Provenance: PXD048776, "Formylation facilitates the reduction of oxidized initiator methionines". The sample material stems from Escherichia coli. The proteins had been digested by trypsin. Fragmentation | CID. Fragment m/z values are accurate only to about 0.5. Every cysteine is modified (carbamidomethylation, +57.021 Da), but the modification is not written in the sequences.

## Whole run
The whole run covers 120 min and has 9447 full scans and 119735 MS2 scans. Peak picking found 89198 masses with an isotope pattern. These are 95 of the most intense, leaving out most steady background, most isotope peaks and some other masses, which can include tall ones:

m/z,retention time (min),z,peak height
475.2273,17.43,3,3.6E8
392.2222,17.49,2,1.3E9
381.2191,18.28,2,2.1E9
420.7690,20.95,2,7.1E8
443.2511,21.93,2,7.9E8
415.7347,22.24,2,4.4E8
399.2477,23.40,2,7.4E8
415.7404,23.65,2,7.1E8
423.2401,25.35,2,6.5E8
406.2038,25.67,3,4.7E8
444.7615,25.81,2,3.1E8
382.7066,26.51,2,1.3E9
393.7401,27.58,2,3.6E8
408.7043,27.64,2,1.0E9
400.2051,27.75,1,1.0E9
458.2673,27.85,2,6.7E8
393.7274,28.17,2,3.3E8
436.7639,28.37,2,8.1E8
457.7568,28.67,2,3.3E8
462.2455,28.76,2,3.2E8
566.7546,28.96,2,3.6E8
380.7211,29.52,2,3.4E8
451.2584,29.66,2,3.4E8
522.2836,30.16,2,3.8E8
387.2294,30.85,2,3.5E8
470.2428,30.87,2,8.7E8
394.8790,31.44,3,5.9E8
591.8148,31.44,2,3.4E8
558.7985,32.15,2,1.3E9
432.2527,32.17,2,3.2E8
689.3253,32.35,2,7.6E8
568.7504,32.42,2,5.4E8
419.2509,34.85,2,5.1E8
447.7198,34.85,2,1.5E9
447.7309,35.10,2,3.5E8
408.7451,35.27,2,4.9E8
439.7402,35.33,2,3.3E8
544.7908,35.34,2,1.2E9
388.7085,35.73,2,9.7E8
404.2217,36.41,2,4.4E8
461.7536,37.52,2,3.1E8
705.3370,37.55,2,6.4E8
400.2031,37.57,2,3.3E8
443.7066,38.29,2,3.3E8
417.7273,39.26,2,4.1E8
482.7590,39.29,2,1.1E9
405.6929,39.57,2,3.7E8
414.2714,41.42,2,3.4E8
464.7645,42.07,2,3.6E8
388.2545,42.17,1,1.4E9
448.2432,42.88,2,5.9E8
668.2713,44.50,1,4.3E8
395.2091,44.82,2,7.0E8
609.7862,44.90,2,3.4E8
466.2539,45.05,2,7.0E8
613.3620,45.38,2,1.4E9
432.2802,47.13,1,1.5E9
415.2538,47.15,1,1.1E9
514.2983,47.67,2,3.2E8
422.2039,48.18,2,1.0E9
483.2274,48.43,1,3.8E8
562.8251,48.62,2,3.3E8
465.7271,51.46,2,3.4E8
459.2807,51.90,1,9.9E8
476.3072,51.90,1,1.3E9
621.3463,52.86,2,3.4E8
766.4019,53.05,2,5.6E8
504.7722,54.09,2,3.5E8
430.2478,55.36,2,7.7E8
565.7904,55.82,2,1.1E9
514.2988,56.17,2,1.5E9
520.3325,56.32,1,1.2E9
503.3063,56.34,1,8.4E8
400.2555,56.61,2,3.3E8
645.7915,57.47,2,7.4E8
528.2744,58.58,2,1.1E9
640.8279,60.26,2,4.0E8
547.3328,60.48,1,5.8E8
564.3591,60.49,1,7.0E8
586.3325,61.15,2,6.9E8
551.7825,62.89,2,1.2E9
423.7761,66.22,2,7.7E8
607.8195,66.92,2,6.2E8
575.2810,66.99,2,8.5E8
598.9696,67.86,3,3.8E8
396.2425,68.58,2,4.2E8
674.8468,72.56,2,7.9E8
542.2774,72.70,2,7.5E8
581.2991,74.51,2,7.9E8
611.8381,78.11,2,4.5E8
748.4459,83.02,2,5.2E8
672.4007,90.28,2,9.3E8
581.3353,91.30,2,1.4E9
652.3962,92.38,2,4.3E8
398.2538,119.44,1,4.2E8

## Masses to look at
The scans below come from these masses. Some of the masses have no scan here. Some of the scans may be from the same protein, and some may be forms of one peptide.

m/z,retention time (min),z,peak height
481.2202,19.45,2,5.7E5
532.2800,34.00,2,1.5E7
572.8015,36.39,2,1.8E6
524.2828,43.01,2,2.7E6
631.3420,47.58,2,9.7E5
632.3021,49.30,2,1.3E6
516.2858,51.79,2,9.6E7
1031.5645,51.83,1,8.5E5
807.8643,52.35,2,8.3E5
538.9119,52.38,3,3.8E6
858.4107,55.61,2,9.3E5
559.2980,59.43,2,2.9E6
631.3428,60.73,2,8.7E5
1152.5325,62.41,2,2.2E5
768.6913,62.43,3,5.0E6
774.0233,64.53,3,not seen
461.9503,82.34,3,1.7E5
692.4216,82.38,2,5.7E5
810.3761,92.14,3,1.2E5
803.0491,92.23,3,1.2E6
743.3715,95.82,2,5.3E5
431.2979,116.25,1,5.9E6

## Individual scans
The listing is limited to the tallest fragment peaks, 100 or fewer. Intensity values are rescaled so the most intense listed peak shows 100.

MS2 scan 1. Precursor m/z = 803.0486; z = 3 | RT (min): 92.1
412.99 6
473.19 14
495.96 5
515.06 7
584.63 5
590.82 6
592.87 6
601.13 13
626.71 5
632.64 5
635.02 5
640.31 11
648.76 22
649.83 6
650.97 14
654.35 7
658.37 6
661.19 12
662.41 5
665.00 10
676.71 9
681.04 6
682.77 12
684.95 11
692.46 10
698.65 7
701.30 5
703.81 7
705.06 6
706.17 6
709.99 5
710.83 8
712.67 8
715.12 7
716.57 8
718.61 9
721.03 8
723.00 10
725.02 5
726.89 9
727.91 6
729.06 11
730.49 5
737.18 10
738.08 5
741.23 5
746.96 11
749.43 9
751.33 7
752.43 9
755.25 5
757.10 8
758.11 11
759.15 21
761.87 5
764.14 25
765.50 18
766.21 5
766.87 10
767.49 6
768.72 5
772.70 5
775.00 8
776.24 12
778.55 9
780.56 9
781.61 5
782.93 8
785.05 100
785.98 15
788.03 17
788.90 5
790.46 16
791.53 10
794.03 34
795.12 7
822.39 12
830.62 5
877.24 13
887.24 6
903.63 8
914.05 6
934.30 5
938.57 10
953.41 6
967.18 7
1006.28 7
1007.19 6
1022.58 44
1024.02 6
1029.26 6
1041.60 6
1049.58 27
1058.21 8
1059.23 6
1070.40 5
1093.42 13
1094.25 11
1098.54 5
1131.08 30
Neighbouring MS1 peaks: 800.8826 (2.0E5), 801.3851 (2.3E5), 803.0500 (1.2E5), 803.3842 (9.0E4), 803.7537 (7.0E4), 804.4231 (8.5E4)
Call: EYAPAEDPGVVSVSEIYQYYK
Estimated confidence: 0.99
Peaks accounted for: y18++ at 1022.58, y5+ at 764.14, b13-H2O++ at 648.76, y3+ at 473.19, y8+ at 1093.42, y6+ at 877.24, y4+ at 601.13, b16++ at 822.39, b6+ at 661.19, b7+ at 776.24, y10++ at 640.31, y8+ iso1 at 1094.25, y16++ at 938.57, y19++ at 1058.21

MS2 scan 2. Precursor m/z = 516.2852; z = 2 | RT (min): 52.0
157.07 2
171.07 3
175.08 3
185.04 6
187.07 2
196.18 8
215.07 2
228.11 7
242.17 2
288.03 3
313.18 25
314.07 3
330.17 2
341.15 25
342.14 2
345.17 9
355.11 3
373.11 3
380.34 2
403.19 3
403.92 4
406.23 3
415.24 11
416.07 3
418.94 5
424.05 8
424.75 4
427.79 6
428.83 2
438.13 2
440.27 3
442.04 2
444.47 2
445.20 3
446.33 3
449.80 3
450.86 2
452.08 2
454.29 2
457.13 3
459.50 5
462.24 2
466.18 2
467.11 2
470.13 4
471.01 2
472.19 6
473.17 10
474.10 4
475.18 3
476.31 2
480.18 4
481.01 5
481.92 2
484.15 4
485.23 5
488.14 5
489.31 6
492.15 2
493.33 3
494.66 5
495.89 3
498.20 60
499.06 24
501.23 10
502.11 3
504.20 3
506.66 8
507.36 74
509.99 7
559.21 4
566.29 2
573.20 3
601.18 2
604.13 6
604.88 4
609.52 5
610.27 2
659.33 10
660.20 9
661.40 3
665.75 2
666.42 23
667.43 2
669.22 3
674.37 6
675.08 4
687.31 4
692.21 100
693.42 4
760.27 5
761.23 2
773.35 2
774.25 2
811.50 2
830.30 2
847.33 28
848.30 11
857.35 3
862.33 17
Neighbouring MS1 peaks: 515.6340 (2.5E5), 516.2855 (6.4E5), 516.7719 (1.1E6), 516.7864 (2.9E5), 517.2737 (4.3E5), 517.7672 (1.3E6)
Call: LASTWQGIR
Estimated confidence: 0.99
Peaks accounted for: precursor-H2O++ at 507.36, y7+ at 847.33, y7-H2O++ at 415.24, y7+ iso1 at 848.30, y4+ at 473.17, y5+ at 659.33, y3+ at 345.17, b2+ at 185.04, y6+ at 760.27, b6+ at 687.31, b5+ at 559.21, y1+ at 175.08, b4-H2O+ at 355.11, b4+ at 373.11, b8+ at 857.35, y2+ at 288.03, b6-H2O+ at 669.22, y6+ iso1 at 761.23

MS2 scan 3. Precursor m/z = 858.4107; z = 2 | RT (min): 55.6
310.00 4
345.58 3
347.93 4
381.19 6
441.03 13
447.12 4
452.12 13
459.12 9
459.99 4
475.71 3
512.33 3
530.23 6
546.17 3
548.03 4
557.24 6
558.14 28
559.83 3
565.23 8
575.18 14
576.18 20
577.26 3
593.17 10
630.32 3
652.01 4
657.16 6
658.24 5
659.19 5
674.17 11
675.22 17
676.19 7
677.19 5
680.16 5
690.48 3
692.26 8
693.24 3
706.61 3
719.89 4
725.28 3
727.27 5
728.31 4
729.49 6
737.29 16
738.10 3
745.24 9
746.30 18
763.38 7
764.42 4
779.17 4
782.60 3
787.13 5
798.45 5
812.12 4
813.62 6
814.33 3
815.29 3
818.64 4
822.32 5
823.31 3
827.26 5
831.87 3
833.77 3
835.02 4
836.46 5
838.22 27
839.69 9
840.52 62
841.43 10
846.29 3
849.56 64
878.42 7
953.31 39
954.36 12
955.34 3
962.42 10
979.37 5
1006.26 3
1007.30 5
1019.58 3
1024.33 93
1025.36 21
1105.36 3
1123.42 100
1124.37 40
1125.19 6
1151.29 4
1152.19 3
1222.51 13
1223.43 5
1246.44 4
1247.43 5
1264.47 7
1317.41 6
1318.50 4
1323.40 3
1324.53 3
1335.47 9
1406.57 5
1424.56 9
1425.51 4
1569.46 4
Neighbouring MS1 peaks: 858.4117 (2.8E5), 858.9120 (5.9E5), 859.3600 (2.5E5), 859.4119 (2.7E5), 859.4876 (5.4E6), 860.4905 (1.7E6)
Call: QYTTVVADTGDIAAM(diox)K
Estimated confidence: 0.90
Peaks accounted for: y11+ at 1123.42, y10+ at 1024.33, precursor-H2O++ at 849.56, y11+ iso1 at 1124.37, y9+ at 953.31, y8+ at 838.22, y10+ iso1 at 1025.36, b5-NH3+ at 576.18, b7-NH3+ at 746.30, b6-NH3+ at 675.22, y7+ at 737.29, b5-H2O+ at 575.18, y12+ at 1222.51, y4+ at 452.12, y9+ iso1 at 954.36, b6-H2O+ at 674.17, b9-NH3+ at 962.42, b5+ at 593.17, b13+ at 1335.47, y14+ at 1424.56, b7-H2O+ at 745.24, b6+ at 692.26, b6-NH3+ iso1 at 676.19, b8+ at 878.42, b12+ at 1264.47, b7+ at 763.38, y3+ at 381.19, y6+ at 680.16, y10-NH3+ at 1007.30, y12+ iso1 at 1223.43, b12-NH3+ at 1247.43, b9+ at 979.37, y2+ at 310.00, y14+ iso1 at 1425.51, b12-H2O+ at 1246.44, b7+ iso1 at 764.42, y11-H2O+ at 1105.36, y7+ iso1 at 738.10, y10-H2O+ at 1006.26, b5-NH3+ iso1 at 577.26, b6+ iso1 at 693.24

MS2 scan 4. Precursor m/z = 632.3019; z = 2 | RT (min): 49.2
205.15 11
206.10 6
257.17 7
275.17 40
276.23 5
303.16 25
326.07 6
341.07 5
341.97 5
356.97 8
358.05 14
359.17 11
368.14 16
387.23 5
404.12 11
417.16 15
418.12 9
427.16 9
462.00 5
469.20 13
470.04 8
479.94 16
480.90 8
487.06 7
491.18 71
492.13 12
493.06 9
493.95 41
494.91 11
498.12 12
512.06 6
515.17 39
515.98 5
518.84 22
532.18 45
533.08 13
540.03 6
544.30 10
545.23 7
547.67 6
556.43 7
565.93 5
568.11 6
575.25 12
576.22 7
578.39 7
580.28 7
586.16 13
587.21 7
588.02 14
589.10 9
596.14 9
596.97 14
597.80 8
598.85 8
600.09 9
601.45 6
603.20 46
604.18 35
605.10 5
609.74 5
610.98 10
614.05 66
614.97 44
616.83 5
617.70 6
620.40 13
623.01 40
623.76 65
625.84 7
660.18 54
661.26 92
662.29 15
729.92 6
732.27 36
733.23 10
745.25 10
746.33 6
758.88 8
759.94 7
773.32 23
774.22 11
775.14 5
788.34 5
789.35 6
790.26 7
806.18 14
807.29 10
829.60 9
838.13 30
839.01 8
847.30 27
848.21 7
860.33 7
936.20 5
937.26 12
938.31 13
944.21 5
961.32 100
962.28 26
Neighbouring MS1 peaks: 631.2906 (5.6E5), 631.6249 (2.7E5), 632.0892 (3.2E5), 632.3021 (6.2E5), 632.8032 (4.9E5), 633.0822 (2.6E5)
Call: (+26)-LYNDAGISNDR
Estimated confidence: 0.85
Runners-up: something unlisted - 0.15
Peaks accounted for: y9+ at 961.32, y6+ at 661.26, y4+ at 491.18, b6+ at 660.18, b5+ at 603.20, b4+ at 532.18, precursor-H2O++ at 623.01, a2+ at 275.17, b4-NH3+ at 515.17, y7+ at 732.27, y8+ at 847.30, y9+ iso1 at 962.28, b2+ at 303.16, b7+ at 773.32, y6+ iso1 at 662.29, b3+ at 417.16, b4+ iso1 at 533.08, b5-NH3+ at 586.16, a5+ at 575.25, y4+ iso1 at 492.13, y3+ at 404.12, b7+ iso1 at 774.22, y7+ iso1 at 733.23, b8+ at 860.33, y8+ iso1 at 848.21, b4-NH3+ iso1 at 515.98

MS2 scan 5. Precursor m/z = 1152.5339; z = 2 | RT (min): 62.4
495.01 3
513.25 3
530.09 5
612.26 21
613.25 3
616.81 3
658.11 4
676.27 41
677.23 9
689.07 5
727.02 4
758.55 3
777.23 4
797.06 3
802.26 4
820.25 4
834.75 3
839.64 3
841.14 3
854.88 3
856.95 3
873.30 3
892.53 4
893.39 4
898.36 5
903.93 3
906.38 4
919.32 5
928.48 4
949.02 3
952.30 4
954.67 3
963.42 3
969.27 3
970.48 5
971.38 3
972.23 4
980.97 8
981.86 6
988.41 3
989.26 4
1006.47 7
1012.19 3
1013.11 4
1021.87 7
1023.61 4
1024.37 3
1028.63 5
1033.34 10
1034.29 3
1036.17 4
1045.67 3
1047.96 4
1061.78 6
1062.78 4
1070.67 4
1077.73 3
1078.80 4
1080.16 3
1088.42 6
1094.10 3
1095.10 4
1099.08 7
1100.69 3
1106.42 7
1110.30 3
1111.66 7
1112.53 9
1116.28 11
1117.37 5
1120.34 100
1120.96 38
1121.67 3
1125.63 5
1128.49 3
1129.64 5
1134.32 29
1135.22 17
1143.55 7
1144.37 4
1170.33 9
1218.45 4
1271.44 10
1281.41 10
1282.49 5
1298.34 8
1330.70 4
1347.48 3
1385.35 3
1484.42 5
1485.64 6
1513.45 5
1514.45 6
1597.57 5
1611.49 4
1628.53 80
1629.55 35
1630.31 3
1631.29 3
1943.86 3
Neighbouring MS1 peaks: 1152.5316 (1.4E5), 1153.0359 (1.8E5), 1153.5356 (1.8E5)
Call: ITESEFLWQHNQDPM(ox)AVDK
Estimated confidence: 0.99
Peaks accounted for: b13+ at 1628.53, y6+ at 676.27, b13+ iso1 at 1629.55, b9+ at 1134.32, b9+ iso1 at 1135.22, b9-H2O+ at 1116.28, y11-NH3+ at 1281.41, b10+ at 1271.44, y9+ at 1033.34, y10+ at 1170.33, y6+ iso1 at 677.23, y11+ at 1298.34, b8+ at 1006.47, b12+ iso1 at 1514.45, y12+ at 1484.42, b6-H2O+ at 689.07, y13+ at 1597.57, b12+ at 1513.45, y8+ at 919.32, y11-NH3+ iso1 at 1282.49, b13-NH3+ at 1611.49, b7-H2O+ at 802.26, b7+ at 820.25, y6-H2O+ at 658.11, b8-H2O+ at 988.41, y9+ iso1 at 1034.29, b11+ at 1385.35

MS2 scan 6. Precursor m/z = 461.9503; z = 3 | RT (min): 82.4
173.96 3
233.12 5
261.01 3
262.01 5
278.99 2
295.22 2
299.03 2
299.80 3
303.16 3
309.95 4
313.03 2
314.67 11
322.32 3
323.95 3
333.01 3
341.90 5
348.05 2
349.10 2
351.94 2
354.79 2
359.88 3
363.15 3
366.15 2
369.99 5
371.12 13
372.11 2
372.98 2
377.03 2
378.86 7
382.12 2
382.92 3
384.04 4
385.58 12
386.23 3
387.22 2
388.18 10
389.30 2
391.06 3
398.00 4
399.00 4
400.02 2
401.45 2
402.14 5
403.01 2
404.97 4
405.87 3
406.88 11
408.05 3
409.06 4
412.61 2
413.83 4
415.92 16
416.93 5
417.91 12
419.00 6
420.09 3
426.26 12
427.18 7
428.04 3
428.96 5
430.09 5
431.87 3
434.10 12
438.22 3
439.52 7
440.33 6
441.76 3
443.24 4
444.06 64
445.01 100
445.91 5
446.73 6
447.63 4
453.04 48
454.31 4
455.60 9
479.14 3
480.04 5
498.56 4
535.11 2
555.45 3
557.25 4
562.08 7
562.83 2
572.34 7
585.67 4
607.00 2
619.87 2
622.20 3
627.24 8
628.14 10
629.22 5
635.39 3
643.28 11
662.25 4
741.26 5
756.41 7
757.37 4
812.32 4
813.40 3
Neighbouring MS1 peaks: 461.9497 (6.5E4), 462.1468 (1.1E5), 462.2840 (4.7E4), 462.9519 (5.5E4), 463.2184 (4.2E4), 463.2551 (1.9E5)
Call: FIAQPALAIALQK
Estimated confidence: 0.98
Peaks accounted for: b7++ or y3-NH3+ at 371.12, b8++ at 406.88, b6++ at 314.67, y6+ at 643.28, b6+ at 628.14, y3+ at 388.18, y5+ at 572.34, y7+ at 756.41, a2+ at 233.12, b6+ iso1 at 629.22, b7+ at 741.26, b5+ at 557.25, y7+ iso1 at 757.37, b8+ at 812.32, b2+ at 261.01, y3+ iso1 at 389.30

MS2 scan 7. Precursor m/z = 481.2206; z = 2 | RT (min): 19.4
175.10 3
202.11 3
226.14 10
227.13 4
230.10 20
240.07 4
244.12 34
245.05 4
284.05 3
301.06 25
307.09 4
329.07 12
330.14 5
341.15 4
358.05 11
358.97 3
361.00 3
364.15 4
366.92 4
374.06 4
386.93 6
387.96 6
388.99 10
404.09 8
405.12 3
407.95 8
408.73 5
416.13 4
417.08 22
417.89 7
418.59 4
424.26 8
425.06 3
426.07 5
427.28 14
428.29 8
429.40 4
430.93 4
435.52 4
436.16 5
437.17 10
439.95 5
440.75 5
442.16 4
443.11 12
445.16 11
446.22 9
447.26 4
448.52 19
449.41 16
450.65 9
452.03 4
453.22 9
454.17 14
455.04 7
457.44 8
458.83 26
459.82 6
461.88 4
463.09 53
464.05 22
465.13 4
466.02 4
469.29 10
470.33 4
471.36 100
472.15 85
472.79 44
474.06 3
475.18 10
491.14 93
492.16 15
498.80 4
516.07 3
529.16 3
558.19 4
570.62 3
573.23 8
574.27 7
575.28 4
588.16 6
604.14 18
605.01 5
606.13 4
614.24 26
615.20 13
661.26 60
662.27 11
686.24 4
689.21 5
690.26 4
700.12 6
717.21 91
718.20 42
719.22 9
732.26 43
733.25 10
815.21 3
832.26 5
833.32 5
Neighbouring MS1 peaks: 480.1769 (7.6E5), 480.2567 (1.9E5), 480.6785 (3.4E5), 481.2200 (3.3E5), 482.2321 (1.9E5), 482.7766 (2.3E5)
Against scan 4, the neutral mass is about 302.16 Da lighter. The peaks in common include scan 4's y3+, y4+, y6+ and y7+. Shifted by that mass: that scan's b4+ to 230.10 (b2+ here), b5+ to 301.06 (b3+ here), b6+ to 358.05 (b4+ here), b8+ to 558.19 (b6+ here).
Call: NDAGISNDR
Estimated confidence: 0.99
Peaks accounted for: y4+ at 491.14, y6+ at 661.26, y7+ at 732.26, b3+ at 301.06, b2+ at 230.10, y5+ at 604.14, y4+ iso1 at 492.16, b5-NH3+ at 454.17, b4+ at 358.05, y6+ iso1 at 662.27, y7+ iso1 at 733.25, b5-H2O+ at 453.22, y3+ at 404.09, y8++ at 424.26, y5+ iso1 at 605.01, b6+ at 558.19, b4-NH3+ at 341.15, b3-NH3+ at 284.05, b4+ iso1 at 358.97, a2+ at 202.11, y3+ iso1 at 405.12, y1+ at 175.10

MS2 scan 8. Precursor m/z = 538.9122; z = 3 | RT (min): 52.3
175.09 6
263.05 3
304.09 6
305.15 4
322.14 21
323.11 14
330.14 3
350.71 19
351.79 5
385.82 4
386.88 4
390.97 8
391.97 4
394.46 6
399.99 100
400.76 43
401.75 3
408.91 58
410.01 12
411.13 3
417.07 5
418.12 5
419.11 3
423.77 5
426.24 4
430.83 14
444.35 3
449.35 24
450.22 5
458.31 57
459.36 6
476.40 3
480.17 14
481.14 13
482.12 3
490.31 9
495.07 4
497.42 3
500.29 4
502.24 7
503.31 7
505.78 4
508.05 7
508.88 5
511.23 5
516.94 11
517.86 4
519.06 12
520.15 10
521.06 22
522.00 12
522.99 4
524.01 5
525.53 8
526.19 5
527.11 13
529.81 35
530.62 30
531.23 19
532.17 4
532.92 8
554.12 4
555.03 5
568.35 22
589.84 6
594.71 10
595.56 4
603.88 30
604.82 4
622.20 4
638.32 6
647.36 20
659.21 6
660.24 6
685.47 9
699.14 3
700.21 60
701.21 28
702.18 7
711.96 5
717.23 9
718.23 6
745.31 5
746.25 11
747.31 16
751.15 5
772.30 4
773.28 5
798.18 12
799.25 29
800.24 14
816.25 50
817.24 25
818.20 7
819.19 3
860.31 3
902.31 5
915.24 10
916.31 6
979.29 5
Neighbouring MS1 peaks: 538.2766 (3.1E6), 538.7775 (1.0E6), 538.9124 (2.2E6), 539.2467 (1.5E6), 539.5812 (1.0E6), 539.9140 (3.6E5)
Call: EHGYETVVM(diox)GASFR
Estimated confidence: 0.90
Peaks accounted for: y7++ at 399.99, y6+ at 700.21, b7++ at 408.91, b8++ at 458.31, b7+ at 816.25, b11++ at 603.88, y7+ at 799.25, y6+ iso1 at 701.21, b7+ iso1 at 817.24, b8-H2O++ or y8++ at 449.35, b10++ at 568.35, y2+ at 322.14, b12++ at 647.36, y6++ at 350.71, y7+ iso1 at 800.24, y4+ at 480.17, b11-H2O++ at 594.71, b8+ at 915.24, b6+ at 717.23, b8+ iso1 at 916.31, y2-H2O+ at 304.09, y1+ at 175.09, y9++ at 500.29, b6-H2O+ at 699.14

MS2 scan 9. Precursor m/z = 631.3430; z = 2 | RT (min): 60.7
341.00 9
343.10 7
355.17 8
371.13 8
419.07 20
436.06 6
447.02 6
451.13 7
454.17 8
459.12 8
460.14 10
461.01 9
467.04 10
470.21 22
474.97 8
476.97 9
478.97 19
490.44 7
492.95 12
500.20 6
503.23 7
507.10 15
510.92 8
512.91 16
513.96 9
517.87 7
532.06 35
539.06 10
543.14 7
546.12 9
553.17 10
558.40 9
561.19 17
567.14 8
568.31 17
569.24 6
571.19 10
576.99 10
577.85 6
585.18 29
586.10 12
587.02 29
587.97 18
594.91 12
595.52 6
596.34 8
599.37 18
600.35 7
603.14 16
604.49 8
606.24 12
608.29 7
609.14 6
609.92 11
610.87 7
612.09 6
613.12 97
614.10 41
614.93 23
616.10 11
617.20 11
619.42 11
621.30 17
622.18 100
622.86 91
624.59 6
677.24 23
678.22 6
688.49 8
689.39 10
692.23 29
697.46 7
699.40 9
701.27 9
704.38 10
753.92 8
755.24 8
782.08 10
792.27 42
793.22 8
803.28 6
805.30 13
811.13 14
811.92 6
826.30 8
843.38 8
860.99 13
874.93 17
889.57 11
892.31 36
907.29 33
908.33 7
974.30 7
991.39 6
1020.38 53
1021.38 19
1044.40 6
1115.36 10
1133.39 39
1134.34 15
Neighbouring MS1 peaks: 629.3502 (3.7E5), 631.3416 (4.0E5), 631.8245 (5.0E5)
Call: KLIDDAVAW(diox)AK
Estimated confidence: 0.90
Peaks accounted for: precursor-H2O++ at 622.18, y9+ at 1020.38, y7+ at 792.27, y10+ at 1133.39, y8+ at 907.29, b5+ at 585.18, y6+ at 677.24, b4+ at 470.21, y3-NH3+ at 419.07, y9+ iso1 at 1021.38, y10+ iso1 at 1134.34, y4+ at 507.10, y5+ at 606.24, b5+ iso1 at 586.10, y7+ iso1 at 793.22, y8++ at 454.17, y10++ or b5-H2O+ at 567.14, b8+ at 826.30, b3+ at 355.17, b7+ at 755.24, y8+ iso1 at 908.33, b9+ at 1044.40, y3+ at 436.06, y6+ iso1 at 678.22

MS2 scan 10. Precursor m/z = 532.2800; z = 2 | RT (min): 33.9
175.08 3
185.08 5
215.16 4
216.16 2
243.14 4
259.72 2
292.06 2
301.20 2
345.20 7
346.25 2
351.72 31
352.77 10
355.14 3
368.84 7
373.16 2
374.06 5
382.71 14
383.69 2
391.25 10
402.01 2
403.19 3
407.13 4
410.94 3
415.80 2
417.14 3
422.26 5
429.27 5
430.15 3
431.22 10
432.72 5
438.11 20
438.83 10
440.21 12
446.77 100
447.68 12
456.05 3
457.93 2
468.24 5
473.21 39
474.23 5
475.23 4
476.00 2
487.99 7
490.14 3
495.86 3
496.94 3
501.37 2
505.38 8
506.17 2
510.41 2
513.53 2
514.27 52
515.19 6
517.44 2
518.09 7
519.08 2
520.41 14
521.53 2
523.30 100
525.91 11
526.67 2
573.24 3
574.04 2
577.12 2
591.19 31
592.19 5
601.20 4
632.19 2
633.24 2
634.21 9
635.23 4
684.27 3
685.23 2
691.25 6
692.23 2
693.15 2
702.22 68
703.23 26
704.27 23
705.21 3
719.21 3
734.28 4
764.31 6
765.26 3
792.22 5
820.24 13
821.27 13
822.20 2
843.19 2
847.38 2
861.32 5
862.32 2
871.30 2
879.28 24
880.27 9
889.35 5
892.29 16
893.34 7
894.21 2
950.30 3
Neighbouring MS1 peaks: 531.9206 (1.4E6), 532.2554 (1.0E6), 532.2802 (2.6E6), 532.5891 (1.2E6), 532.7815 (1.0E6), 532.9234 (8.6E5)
Relative to scan 2, this peptide measures about 31.99 Da heavier. Recurring here: scan 2's b2+, y1+, y3+ and y4+. Moved by the same mass: that scan's b5+ to 591.19, b6+ to 719.21, b8+ to 889.35, y7+ to 879.28.
Call: LASTW(diox)QGIR
Estimated confidence: 0.90
Peaks accounted for: precursor-H2O++ at 523.30, b6-NH3+ at 702.22, y4+ at 473.21, b5+ at 591.19, b6-NH3+ iso1 at 703.23, y7+ at 879.28, y7++ at 440.21, y7-H2O++ at 431.22, y7+ iso1 at 880.27, y3+ at 345.20, y4+ iso1 at 474.23, b2+ at 185.08, b5+ iso1 at 592.19, b8+ at 889.35, b6+ at 719.21, b5-H2O+ at 573.24, y1+ at 175.08, b4-H2O+ at 355.14, b8-H2O+ at 871.30, b5-H2O+ iso1 at 574.04

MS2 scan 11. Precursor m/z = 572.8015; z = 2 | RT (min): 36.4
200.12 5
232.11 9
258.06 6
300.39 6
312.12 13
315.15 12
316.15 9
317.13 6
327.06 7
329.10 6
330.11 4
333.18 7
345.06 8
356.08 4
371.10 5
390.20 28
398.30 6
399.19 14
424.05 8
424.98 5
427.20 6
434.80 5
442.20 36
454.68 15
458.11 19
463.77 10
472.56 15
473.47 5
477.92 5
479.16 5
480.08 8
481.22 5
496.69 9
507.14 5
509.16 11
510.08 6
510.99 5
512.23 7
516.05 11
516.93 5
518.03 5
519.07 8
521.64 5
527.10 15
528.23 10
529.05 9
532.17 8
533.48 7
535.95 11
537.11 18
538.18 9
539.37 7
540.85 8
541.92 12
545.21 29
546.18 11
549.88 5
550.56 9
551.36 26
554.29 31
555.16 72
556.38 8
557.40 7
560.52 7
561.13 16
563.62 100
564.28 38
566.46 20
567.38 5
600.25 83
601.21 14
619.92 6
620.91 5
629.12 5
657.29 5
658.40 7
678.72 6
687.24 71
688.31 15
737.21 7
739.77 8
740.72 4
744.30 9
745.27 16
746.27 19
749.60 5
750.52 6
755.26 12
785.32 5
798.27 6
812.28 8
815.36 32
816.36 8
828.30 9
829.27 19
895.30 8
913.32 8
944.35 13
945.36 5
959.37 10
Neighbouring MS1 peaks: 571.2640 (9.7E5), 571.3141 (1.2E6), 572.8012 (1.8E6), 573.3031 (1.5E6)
Call: LSEQSPLGTGR
Estimated confidence: 0.99
Peaks accounted for: precursor-H2O++ at 563.62, y6+ at 600.25, y7+ at 687.24, y8+ at 815.36, b5+ at 545.21, y4+ at 390.20, b4+ at 458.11, y7+ iso1 at 688.31, b5-H2O+ at 527.10, y6+ iso1 at 601.21, y9+ at 944.35, b3-H2O+ at 312.12, b7+ at 755.26, b5+ iso1 at 546.18, y2+ at 232.11, y8+ iso1 at 816.36, b9+ at 913.32, b9-H2O+ at 895.30, b8+ at 812.28, b7-H2O+ at 737.21, y3+ at 333.18, y9+ iso1 at 945.36, b3+ at 330.11

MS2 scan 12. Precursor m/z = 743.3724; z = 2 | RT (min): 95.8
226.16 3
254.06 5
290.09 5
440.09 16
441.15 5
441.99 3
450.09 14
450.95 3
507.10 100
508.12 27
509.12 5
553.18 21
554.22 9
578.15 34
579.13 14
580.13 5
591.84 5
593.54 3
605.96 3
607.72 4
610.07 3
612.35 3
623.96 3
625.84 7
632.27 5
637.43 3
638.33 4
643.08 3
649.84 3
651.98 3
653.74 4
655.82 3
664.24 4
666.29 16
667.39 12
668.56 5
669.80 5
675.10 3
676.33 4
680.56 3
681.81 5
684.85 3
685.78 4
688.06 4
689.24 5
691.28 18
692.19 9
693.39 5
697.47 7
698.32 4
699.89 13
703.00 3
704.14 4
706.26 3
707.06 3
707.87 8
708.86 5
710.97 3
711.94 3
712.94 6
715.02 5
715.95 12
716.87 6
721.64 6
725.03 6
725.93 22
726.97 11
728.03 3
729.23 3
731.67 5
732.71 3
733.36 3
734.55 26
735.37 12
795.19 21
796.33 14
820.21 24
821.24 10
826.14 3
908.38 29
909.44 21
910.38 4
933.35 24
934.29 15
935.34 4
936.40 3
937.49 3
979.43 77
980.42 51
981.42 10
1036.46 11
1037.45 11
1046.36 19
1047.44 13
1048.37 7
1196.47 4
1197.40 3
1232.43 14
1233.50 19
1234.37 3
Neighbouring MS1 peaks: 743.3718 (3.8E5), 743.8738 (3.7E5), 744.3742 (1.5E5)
Call: (+26)-NIGEILELAGCDR
Estimated confidence: 0.90
Peaks accounted for: y4+ at 507.10, b9+ at 979.43, b9+ iso1 at 980.42, y5+ at 578.15, b8+ at 908.38, y4+ iso1 at 508.12, precursor-H2O++ at 734.55, y8+ at 933.35, y7+ at 820.21, b7+ at 795.19, b8+ iso1 at 909.44, b5+ at 553.18, y9+ at 1046.36, y6+ at 691.28, b4+ at 440.09, b6+ at 666.29, y8+ iso1 at 934.29, y11+ at 1232.43, y3+ at 450.09, y5+ iso1 at 579.13, b7+ iso1 at 796.33, y9+ iso1 at 1047.44, b10+ at 1036.46, y7+ iso1 at 821.24, b5+ iso1 at 554.22, y6+ iso1 at 692.19, b4+ iso1 at 441.15, y2+ at 290.09, b2+ at 254.06, a6+ at 638.33, b11+ at 1196.47, y3+ iso1 at 450.95, b11+ iso1 at 1197.40

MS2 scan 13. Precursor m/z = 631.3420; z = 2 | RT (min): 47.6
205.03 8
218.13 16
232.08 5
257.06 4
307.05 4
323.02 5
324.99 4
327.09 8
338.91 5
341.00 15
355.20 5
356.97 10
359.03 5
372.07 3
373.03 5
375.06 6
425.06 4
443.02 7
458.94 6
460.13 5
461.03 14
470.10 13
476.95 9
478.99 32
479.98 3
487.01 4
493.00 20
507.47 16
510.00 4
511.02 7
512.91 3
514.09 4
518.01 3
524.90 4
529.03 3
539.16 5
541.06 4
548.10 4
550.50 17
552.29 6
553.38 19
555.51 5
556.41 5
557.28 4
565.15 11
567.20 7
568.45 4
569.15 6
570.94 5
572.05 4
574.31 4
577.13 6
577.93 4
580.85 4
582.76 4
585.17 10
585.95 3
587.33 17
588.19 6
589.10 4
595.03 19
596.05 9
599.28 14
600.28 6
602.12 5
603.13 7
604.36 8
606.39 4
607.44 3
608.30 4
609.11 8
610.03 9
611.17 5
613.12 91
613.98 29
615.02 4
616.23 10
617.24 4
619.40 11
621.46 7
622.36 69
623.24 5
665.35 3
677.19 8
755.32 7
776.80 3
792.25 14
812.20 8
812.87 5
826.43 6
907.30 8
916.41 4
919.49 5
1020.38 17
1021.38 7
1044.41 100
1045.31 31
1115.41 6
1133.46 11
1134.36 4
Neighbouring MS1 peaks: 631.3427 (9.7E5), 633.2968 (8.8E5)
Same precursor as scan 9, but 13 min earlier. Shared peaks include that scan's b7+, b8+, b9+, y6+, y7+, y8+, y9+ and y10+.
Call: KLIDDAVAW(diox)AK
Estimated confidence: 0.90
Peaks accounted for: b9+ at 1044.41, precursor-H2O++ at 622.36, b9+ iso1 at 1045.31, y9+ at 1020.38, y2+ at 218.13, y7+ at 792.25, b4+ at 470.10, y10+ at 1133.46, b5+ at 585.17, y8+ at 907.30, y6+ at 677.19, a3+ at 327.09, b7+ at 755.32, y9+ iso1 at 1021.38, b8+ at 826.43, b3+ at 355.20, y10+ iso1 at 1134.36

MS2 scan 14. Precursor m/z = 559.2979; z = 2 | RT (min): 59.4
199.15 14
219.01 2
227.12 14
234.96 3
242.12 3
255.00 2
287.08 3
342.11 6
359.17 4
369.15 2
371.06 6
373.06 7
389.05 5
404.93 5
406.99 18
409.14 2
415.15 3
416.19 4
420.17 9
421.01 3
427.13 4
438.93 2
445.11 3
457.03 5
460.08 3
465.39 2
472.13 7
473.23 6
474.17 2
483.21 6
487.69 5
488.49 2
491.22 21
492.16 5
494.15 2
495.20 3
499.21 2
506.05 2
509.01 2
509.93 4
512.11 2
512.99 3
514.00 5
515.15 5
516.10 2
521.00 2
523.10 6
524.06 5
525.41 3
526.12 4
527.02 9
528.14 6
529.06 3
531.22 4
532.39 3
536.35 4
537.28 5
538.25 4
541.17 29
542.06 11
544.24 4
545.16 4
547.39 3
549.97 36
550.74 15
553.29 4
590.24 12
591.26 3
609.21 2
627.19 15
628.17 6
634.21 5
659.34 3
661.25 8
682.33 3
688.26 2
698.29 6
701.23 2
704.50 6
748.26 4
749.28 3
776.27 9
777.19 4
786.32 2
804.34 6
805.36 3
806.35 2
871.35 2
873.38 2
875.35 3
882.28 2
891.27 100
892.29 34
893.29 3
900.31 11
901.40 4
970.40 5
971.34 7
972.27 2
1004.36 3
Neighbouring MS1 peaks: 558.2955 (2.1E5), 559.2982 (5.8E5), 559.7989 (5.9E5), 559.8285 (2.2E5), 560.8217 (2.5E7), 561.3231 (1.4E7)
Call: LIDDAVAW(ox)AK
Estimated confidence: 0.90
Peaks accounted for: y8+ at 891.27, precursor-H2O++ at 549.97, y8+ iso1 at 892.29, y4+ at 491.22, b6+ at 627.19, a2+ at 199.15, b2+ at 227.12, y5+ at 590.24, b8+ at 900.31, y7+ at 776.27, y3+ at 420.17, y6+ at 661.25, b9+ at 971.34, b6+ iso1 at 628.17, b7+ at 698.29, b3+ at 342.11, y4+ iso1 at 492.16, b4+ at 457.03, b8+ iso1 at 901.40, y7+ iso1 at 777.19, y3+ iso1 at 421.01, y5+ iso1 at 591.26, y9+ at 1004.36, b6-H2O+ at 609.21, b9+ iso1 at 972.27

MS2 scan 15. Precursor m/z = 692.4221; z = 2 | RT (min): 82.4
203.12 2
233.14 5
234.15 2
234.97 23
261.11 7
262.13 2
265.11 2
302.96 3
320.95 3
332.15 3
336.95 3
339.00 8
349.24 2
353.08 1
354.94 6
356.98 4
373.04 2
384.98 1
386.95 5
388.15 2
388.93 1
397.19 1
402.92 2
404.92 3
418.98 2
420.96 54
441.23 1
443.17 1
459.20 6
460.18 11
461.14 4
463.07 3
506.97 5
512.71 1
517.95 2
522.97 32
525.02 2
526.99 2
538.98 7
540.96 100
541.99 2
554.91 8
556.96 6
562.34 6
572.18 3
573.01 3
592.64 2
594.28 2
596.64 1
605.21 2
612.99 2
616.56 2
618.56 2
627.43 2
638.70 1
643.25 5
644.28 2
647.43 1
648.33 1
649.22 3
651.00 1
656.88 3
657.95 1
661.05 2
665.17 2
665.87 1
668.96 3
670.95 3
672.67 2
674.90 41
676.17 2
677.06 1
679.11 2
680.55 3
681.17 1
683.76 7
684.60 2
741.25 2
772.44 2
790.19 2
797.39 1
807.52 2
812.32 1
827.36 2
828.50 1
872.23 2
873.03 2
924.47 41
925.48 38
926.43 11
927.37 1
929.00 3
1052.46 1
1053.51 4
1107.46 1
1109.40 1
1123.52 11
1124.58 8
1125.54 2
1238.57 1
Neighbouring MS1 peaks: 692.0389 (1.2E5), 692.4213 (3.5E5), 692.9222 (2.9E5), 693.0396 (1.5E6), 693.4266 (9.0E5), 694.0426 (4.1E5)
Same neutral mass as scan 6, in a different charge state and at about the same time. Shared peaks include scan 6's b2+, b7+, y5+ and y6+.
Call: FIAQPALAIALQK
Estimated confidence: 0.99
Peaks accounted for: y9+ at 924.47, b4+ at 460.18, y11+ at 1123.52, y11+ iso1 at 1124.58, b2+ at 261.11, y4+ at 459.20, y11++ at 562.34, y6+ at 643.25, a2+ at 233.14, b4+ iso1 at 461.14, b3+ at 332.15, y5+ at 572.18, y6+ iso1 at 644.28, b7+ at 741.25

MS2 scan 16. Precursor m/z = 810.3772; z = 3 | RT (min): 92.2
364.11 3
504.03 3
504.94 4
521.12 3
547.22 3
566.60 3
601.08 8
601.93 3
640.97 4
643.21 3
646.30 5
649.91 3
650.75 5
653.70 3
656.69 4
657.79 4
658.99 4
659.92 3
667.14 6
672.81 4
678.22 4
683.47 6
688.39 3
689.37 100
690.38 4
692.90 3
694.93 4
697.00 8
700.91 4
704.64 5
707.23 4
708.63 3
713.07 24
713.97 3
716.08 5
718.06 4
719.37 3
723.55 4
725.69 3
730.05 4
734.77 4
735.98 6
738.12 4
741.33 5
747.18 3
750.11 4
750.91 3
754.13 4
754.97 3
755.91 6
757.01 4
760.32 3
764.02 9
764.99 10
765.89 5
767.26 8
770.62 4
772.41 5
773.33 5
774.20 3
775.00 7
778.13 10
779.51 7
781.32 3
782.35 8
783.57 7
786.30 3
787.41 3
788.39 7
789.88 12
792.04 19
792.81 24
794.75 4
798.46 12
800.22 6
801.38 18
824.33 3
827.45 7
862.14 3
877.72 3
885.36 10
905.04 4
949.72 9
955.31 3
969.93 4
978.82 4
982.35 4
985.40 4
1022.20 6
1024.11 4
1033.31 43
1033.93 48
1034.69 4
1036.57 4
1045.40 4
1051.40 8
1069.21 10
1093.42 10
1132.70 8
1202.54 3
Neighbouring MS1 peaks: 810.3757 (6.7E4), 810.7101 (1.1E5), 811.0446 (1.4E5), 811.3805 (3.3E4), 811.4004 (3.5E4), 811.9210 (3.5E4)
Against scan 1, the neutral mass is about 21.99 Da heavier. Shared peaks include that scan's y5+ and y8+. Shifted by that mass, divided by the ion's charge: that scan's b7+ to 798.46, y16++ to 949.72, y18++ to 1033.93, y19++ to 1069.21.
Call: EYAPAEDPGVVSVSEIYQYYK plus a sodium ion in place of a proton (+21.982 Da), site not determined
Estimated confidence: 0.90
Peaks accounted for: y11++ at 689.37, y18++ at 1033.93, b7+ at 798.46, y19++ at 1069.21, y8+ at 1093.42, y15++ at 885.36, y16++ at 949.72, y5+ at 764.02, b10+ at 1051.40, b3+ at 364.11

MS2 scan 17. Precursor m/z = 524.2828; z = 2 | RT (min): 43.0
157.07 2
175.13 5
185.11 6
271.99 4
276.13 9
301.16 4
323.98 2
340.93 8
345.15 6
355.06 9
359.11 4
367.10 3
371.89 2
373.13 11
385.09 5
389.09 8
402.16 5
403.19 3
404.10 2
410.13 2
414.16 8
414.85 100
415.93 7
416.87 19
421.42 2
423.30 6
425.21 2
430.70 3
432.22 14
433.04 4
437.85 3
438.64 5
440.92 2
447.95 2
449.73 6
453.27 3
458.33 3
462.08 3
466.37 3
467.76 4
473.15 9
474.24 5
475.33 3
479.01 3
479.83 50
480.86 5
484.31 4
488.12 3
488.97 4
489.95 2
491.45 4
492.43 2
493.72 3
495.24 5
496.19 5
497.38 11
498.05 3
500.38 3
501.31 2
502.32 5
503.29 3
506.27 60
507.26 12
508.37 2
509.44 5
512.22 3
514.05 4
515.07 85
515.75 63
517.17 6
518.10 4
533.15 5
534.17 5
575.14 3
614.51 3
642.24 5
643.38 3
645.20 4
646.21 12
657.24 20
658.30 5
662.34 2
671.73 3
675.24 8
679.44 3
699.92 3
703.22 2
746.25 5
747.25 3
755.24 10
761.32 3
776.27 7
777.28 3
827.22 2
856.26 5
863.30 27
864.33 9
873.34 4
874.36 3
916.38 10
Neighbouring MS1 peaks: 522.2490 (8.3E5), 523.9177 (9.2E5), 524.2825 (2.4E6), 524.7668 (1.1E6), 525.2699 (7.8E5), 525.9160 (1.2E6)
Compared with scan 2, this peptide measures about 16.00 Da heavier. Recurring here: that scan's b2+, b4+, y3+ and y4+. Moved by the same mass: scan 2's b5+ to 575.14, b6+ to 703.22, b8+ to 873.34, y6+ to 776.27, y7+ to 863.30.
Call: LASTW(ox)QGIR
Estimated confidence: 0.90
Peaks accounted for: precursor-H2O++ at 515.07, y7+ at 863.30, y5-H2O+ at 657.24, y7++ at 432.22, b4+ at 373.13, y8-H2O+ at 916.38, y4+ at 473.15, b4-H2O+ at 355.06, y7+ iso1 at 864.33, y6+ at 776.27, y3+ at 345.15, b2+ at 185.11, b8-NH3+ at 856.26, b3+ at 271.99, b8+ at 873.34, b5+ at 575.14, y6+ iso1 at 777.28, b6+ at 703.22

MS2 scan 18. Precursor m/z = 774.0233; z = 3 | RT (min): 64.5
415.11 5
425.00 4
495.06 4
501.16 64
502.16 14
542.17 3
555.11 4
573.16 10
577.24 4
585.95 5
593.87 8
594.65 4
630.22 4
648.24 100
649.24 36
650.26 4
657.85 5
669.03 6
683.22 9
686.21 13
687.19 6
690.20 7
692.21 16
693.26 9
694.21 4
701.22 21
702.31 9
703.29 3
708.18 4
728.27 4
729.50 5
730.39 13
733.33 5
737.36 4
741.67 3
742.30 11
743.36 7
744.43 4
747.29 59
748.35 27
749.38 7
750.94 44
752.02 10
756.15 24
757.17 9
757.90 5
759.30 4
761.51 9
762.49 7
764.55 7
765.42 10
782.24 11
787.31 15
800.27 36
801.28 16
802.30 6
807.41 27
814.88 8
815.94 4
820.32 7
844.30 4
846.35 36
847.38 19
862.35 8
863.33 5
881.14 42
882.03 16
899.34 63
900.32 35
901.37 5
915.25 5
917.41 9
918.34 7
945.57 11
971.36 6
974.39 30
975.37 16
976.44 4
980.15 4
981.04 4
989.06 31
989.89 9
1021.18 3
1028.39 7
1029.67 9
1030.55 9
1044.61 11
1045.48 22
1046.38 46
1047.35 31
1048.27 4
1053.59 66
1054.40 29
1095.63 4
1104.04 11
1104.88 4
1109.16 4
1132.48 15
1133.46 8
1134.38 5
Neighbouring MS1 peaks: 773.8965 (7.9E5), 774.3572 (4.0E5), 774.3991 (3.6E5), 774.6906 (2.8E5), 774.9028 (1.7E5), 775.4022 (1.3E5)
Call: ITESEFLWQHNQDP(ox)M(ox)AVDK
Estimated confidence: 0.65
Runners-up: something unlisted - 0.35
Peaks accounted for: y17++ at 1053.59, y12+++ at 501.16, y12++ at 750.94, y14++ at 881.14, y16++ at 989.06, y7+ or y13++ at 807.41, y6+ at 692.21, y18++ at 1104.04, y15++ at 945.57, y8-H2O+ at 917.41, y10++ at 593.87, b13++ at 814.88, b7+ at 820.32, y11++ at 657.85

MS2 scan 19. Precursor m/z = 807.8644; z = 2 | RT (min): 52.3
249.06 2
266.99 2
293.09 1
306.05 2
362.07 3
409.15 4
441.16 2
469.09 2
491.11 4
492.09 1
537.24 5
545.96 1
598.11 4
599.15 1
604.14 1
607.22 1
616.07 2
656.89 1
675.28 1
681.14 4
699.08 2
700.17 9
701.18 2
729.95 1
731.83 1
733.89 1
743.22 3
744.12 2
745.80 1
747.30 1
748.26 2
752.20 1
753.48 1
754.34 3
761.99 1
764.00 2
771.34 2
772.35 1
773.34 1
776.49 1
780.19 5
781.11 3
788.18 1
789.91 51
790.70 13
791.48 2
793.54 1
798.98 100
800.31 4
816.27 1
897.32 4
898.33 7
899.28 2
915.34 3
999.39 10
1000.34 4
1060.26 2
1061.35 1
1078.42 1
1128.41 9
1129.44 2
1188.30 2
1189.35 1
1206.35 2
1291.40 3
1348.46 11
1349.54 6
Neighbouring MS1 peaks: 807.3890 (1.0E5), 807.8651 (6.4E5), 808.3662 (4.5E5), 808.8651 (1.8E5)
The same neutral mass as scan 8, at another charge and at about the same time. The peaks in common include that scan's b7+, b8+ and y6+.
Call: EHGYETVVM(diox)GASFR
Estimated confidence: 0.90
Peaks accounted for: precursor-H2O++ at 798.98, y12+ at 1348.46, y9+ at 999.39, y6+ at 700.17, y10+ at 1128.41, y8+ at 898.33, y12+ iso1 at 1349.54, y5+ at 537.24, y9-H2O++ at 491.11, b5-H2O+ at 598.11, y3+ at 409.15, y9+ iso1 at 1000.34, b8-H2O+ at 897.32, y13++ at 743.22, y11+ at 1291.40, b8+ at 915.34, y6+ iso1 at 701.18, b9-H2O+ at 1060.26, b11-H2O+ at 1188.30, y10+ iso1 at 1129.44, b4-H2O+ at 469.09, y8+ iso1 at 899.28, b9-H2O+ iso1 at 1061.35, b11-H2O+ iso1 at 1189.35, b7+ at 816.27, b5-H2O+ iso1 at 599.15

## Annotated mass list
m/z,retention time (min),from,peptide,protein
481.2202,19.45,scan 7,NDAGISNDR,talB
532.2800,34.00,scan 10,LASTW(diox)QGIR,talB
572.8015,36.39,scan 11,LSEQSPLGTGR,yrbL
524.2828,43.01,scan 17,LASTW(ox)QGIR,talB
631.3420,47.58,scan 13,KLIDDAVAW(diox)AK,talB
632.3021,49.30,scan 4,(+26)-LYNDAGISNDR,talB
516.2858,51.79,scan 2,LASTWQGIR,talB
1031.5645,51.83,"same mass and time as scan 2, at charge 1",LASTWQGIR,talB
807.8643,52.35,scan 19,EHGYETVVM(diox)GASFR,talB
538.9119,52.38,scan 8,EHGYETVVM(diox)GASFR,talB
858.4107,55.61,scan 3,QYTTVVADTGDIAAM(diox)K,talB
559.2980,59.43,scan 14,LIDDAVAW(ox)AK,talB
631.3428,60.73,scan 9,KLIDDAVAW(diox)AK,talB
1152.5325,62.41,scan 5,ITESEFLWQHNQDPM(ox)AVDK,talB
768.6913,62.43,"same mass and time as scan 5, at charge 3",ITESEFLWQHNQDPM(ox)AVDK,talB
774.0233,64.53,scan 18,ITESEFLWQHNQDP(ox)M(ox)AVDK (uncertain),"talB, if the peptide is right"
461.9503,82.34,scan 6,FIAQPALAIALQK,yrbL
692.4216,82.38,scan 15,FIAQPALAIALQK,yrbL
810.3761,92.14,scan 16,EYAPAEDPGVVSVSEIYQYYK with a sodium ion in place of a proton (+21.982 Da); the site is not settled,talB
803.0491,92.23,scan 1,EYAPAEDPGVVSVSEIYQYYK,talB
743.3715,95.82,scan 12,(+26)-NIGEILELAGCDR,talB
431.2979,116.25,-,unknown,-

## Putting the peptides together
- Scans 1, 2, 3, 4, 5, 7, 8, 9, 10, 12, 13, 14, 16, 17 and 19: 10 peptides of Transaldolase B (talB, P0A871). These scans cover residues 10-25, 50-60, 118-128, 133-141, 194-241 and 276-294 of its 317 residues. Scan 18 may belong here too.
- Scans 6, 11 and 15: 2 peptides of Uncharacterized protein YrbL (yrbL, P64610). These scans cover residues 4-14 and 181-193 of its 210 residues.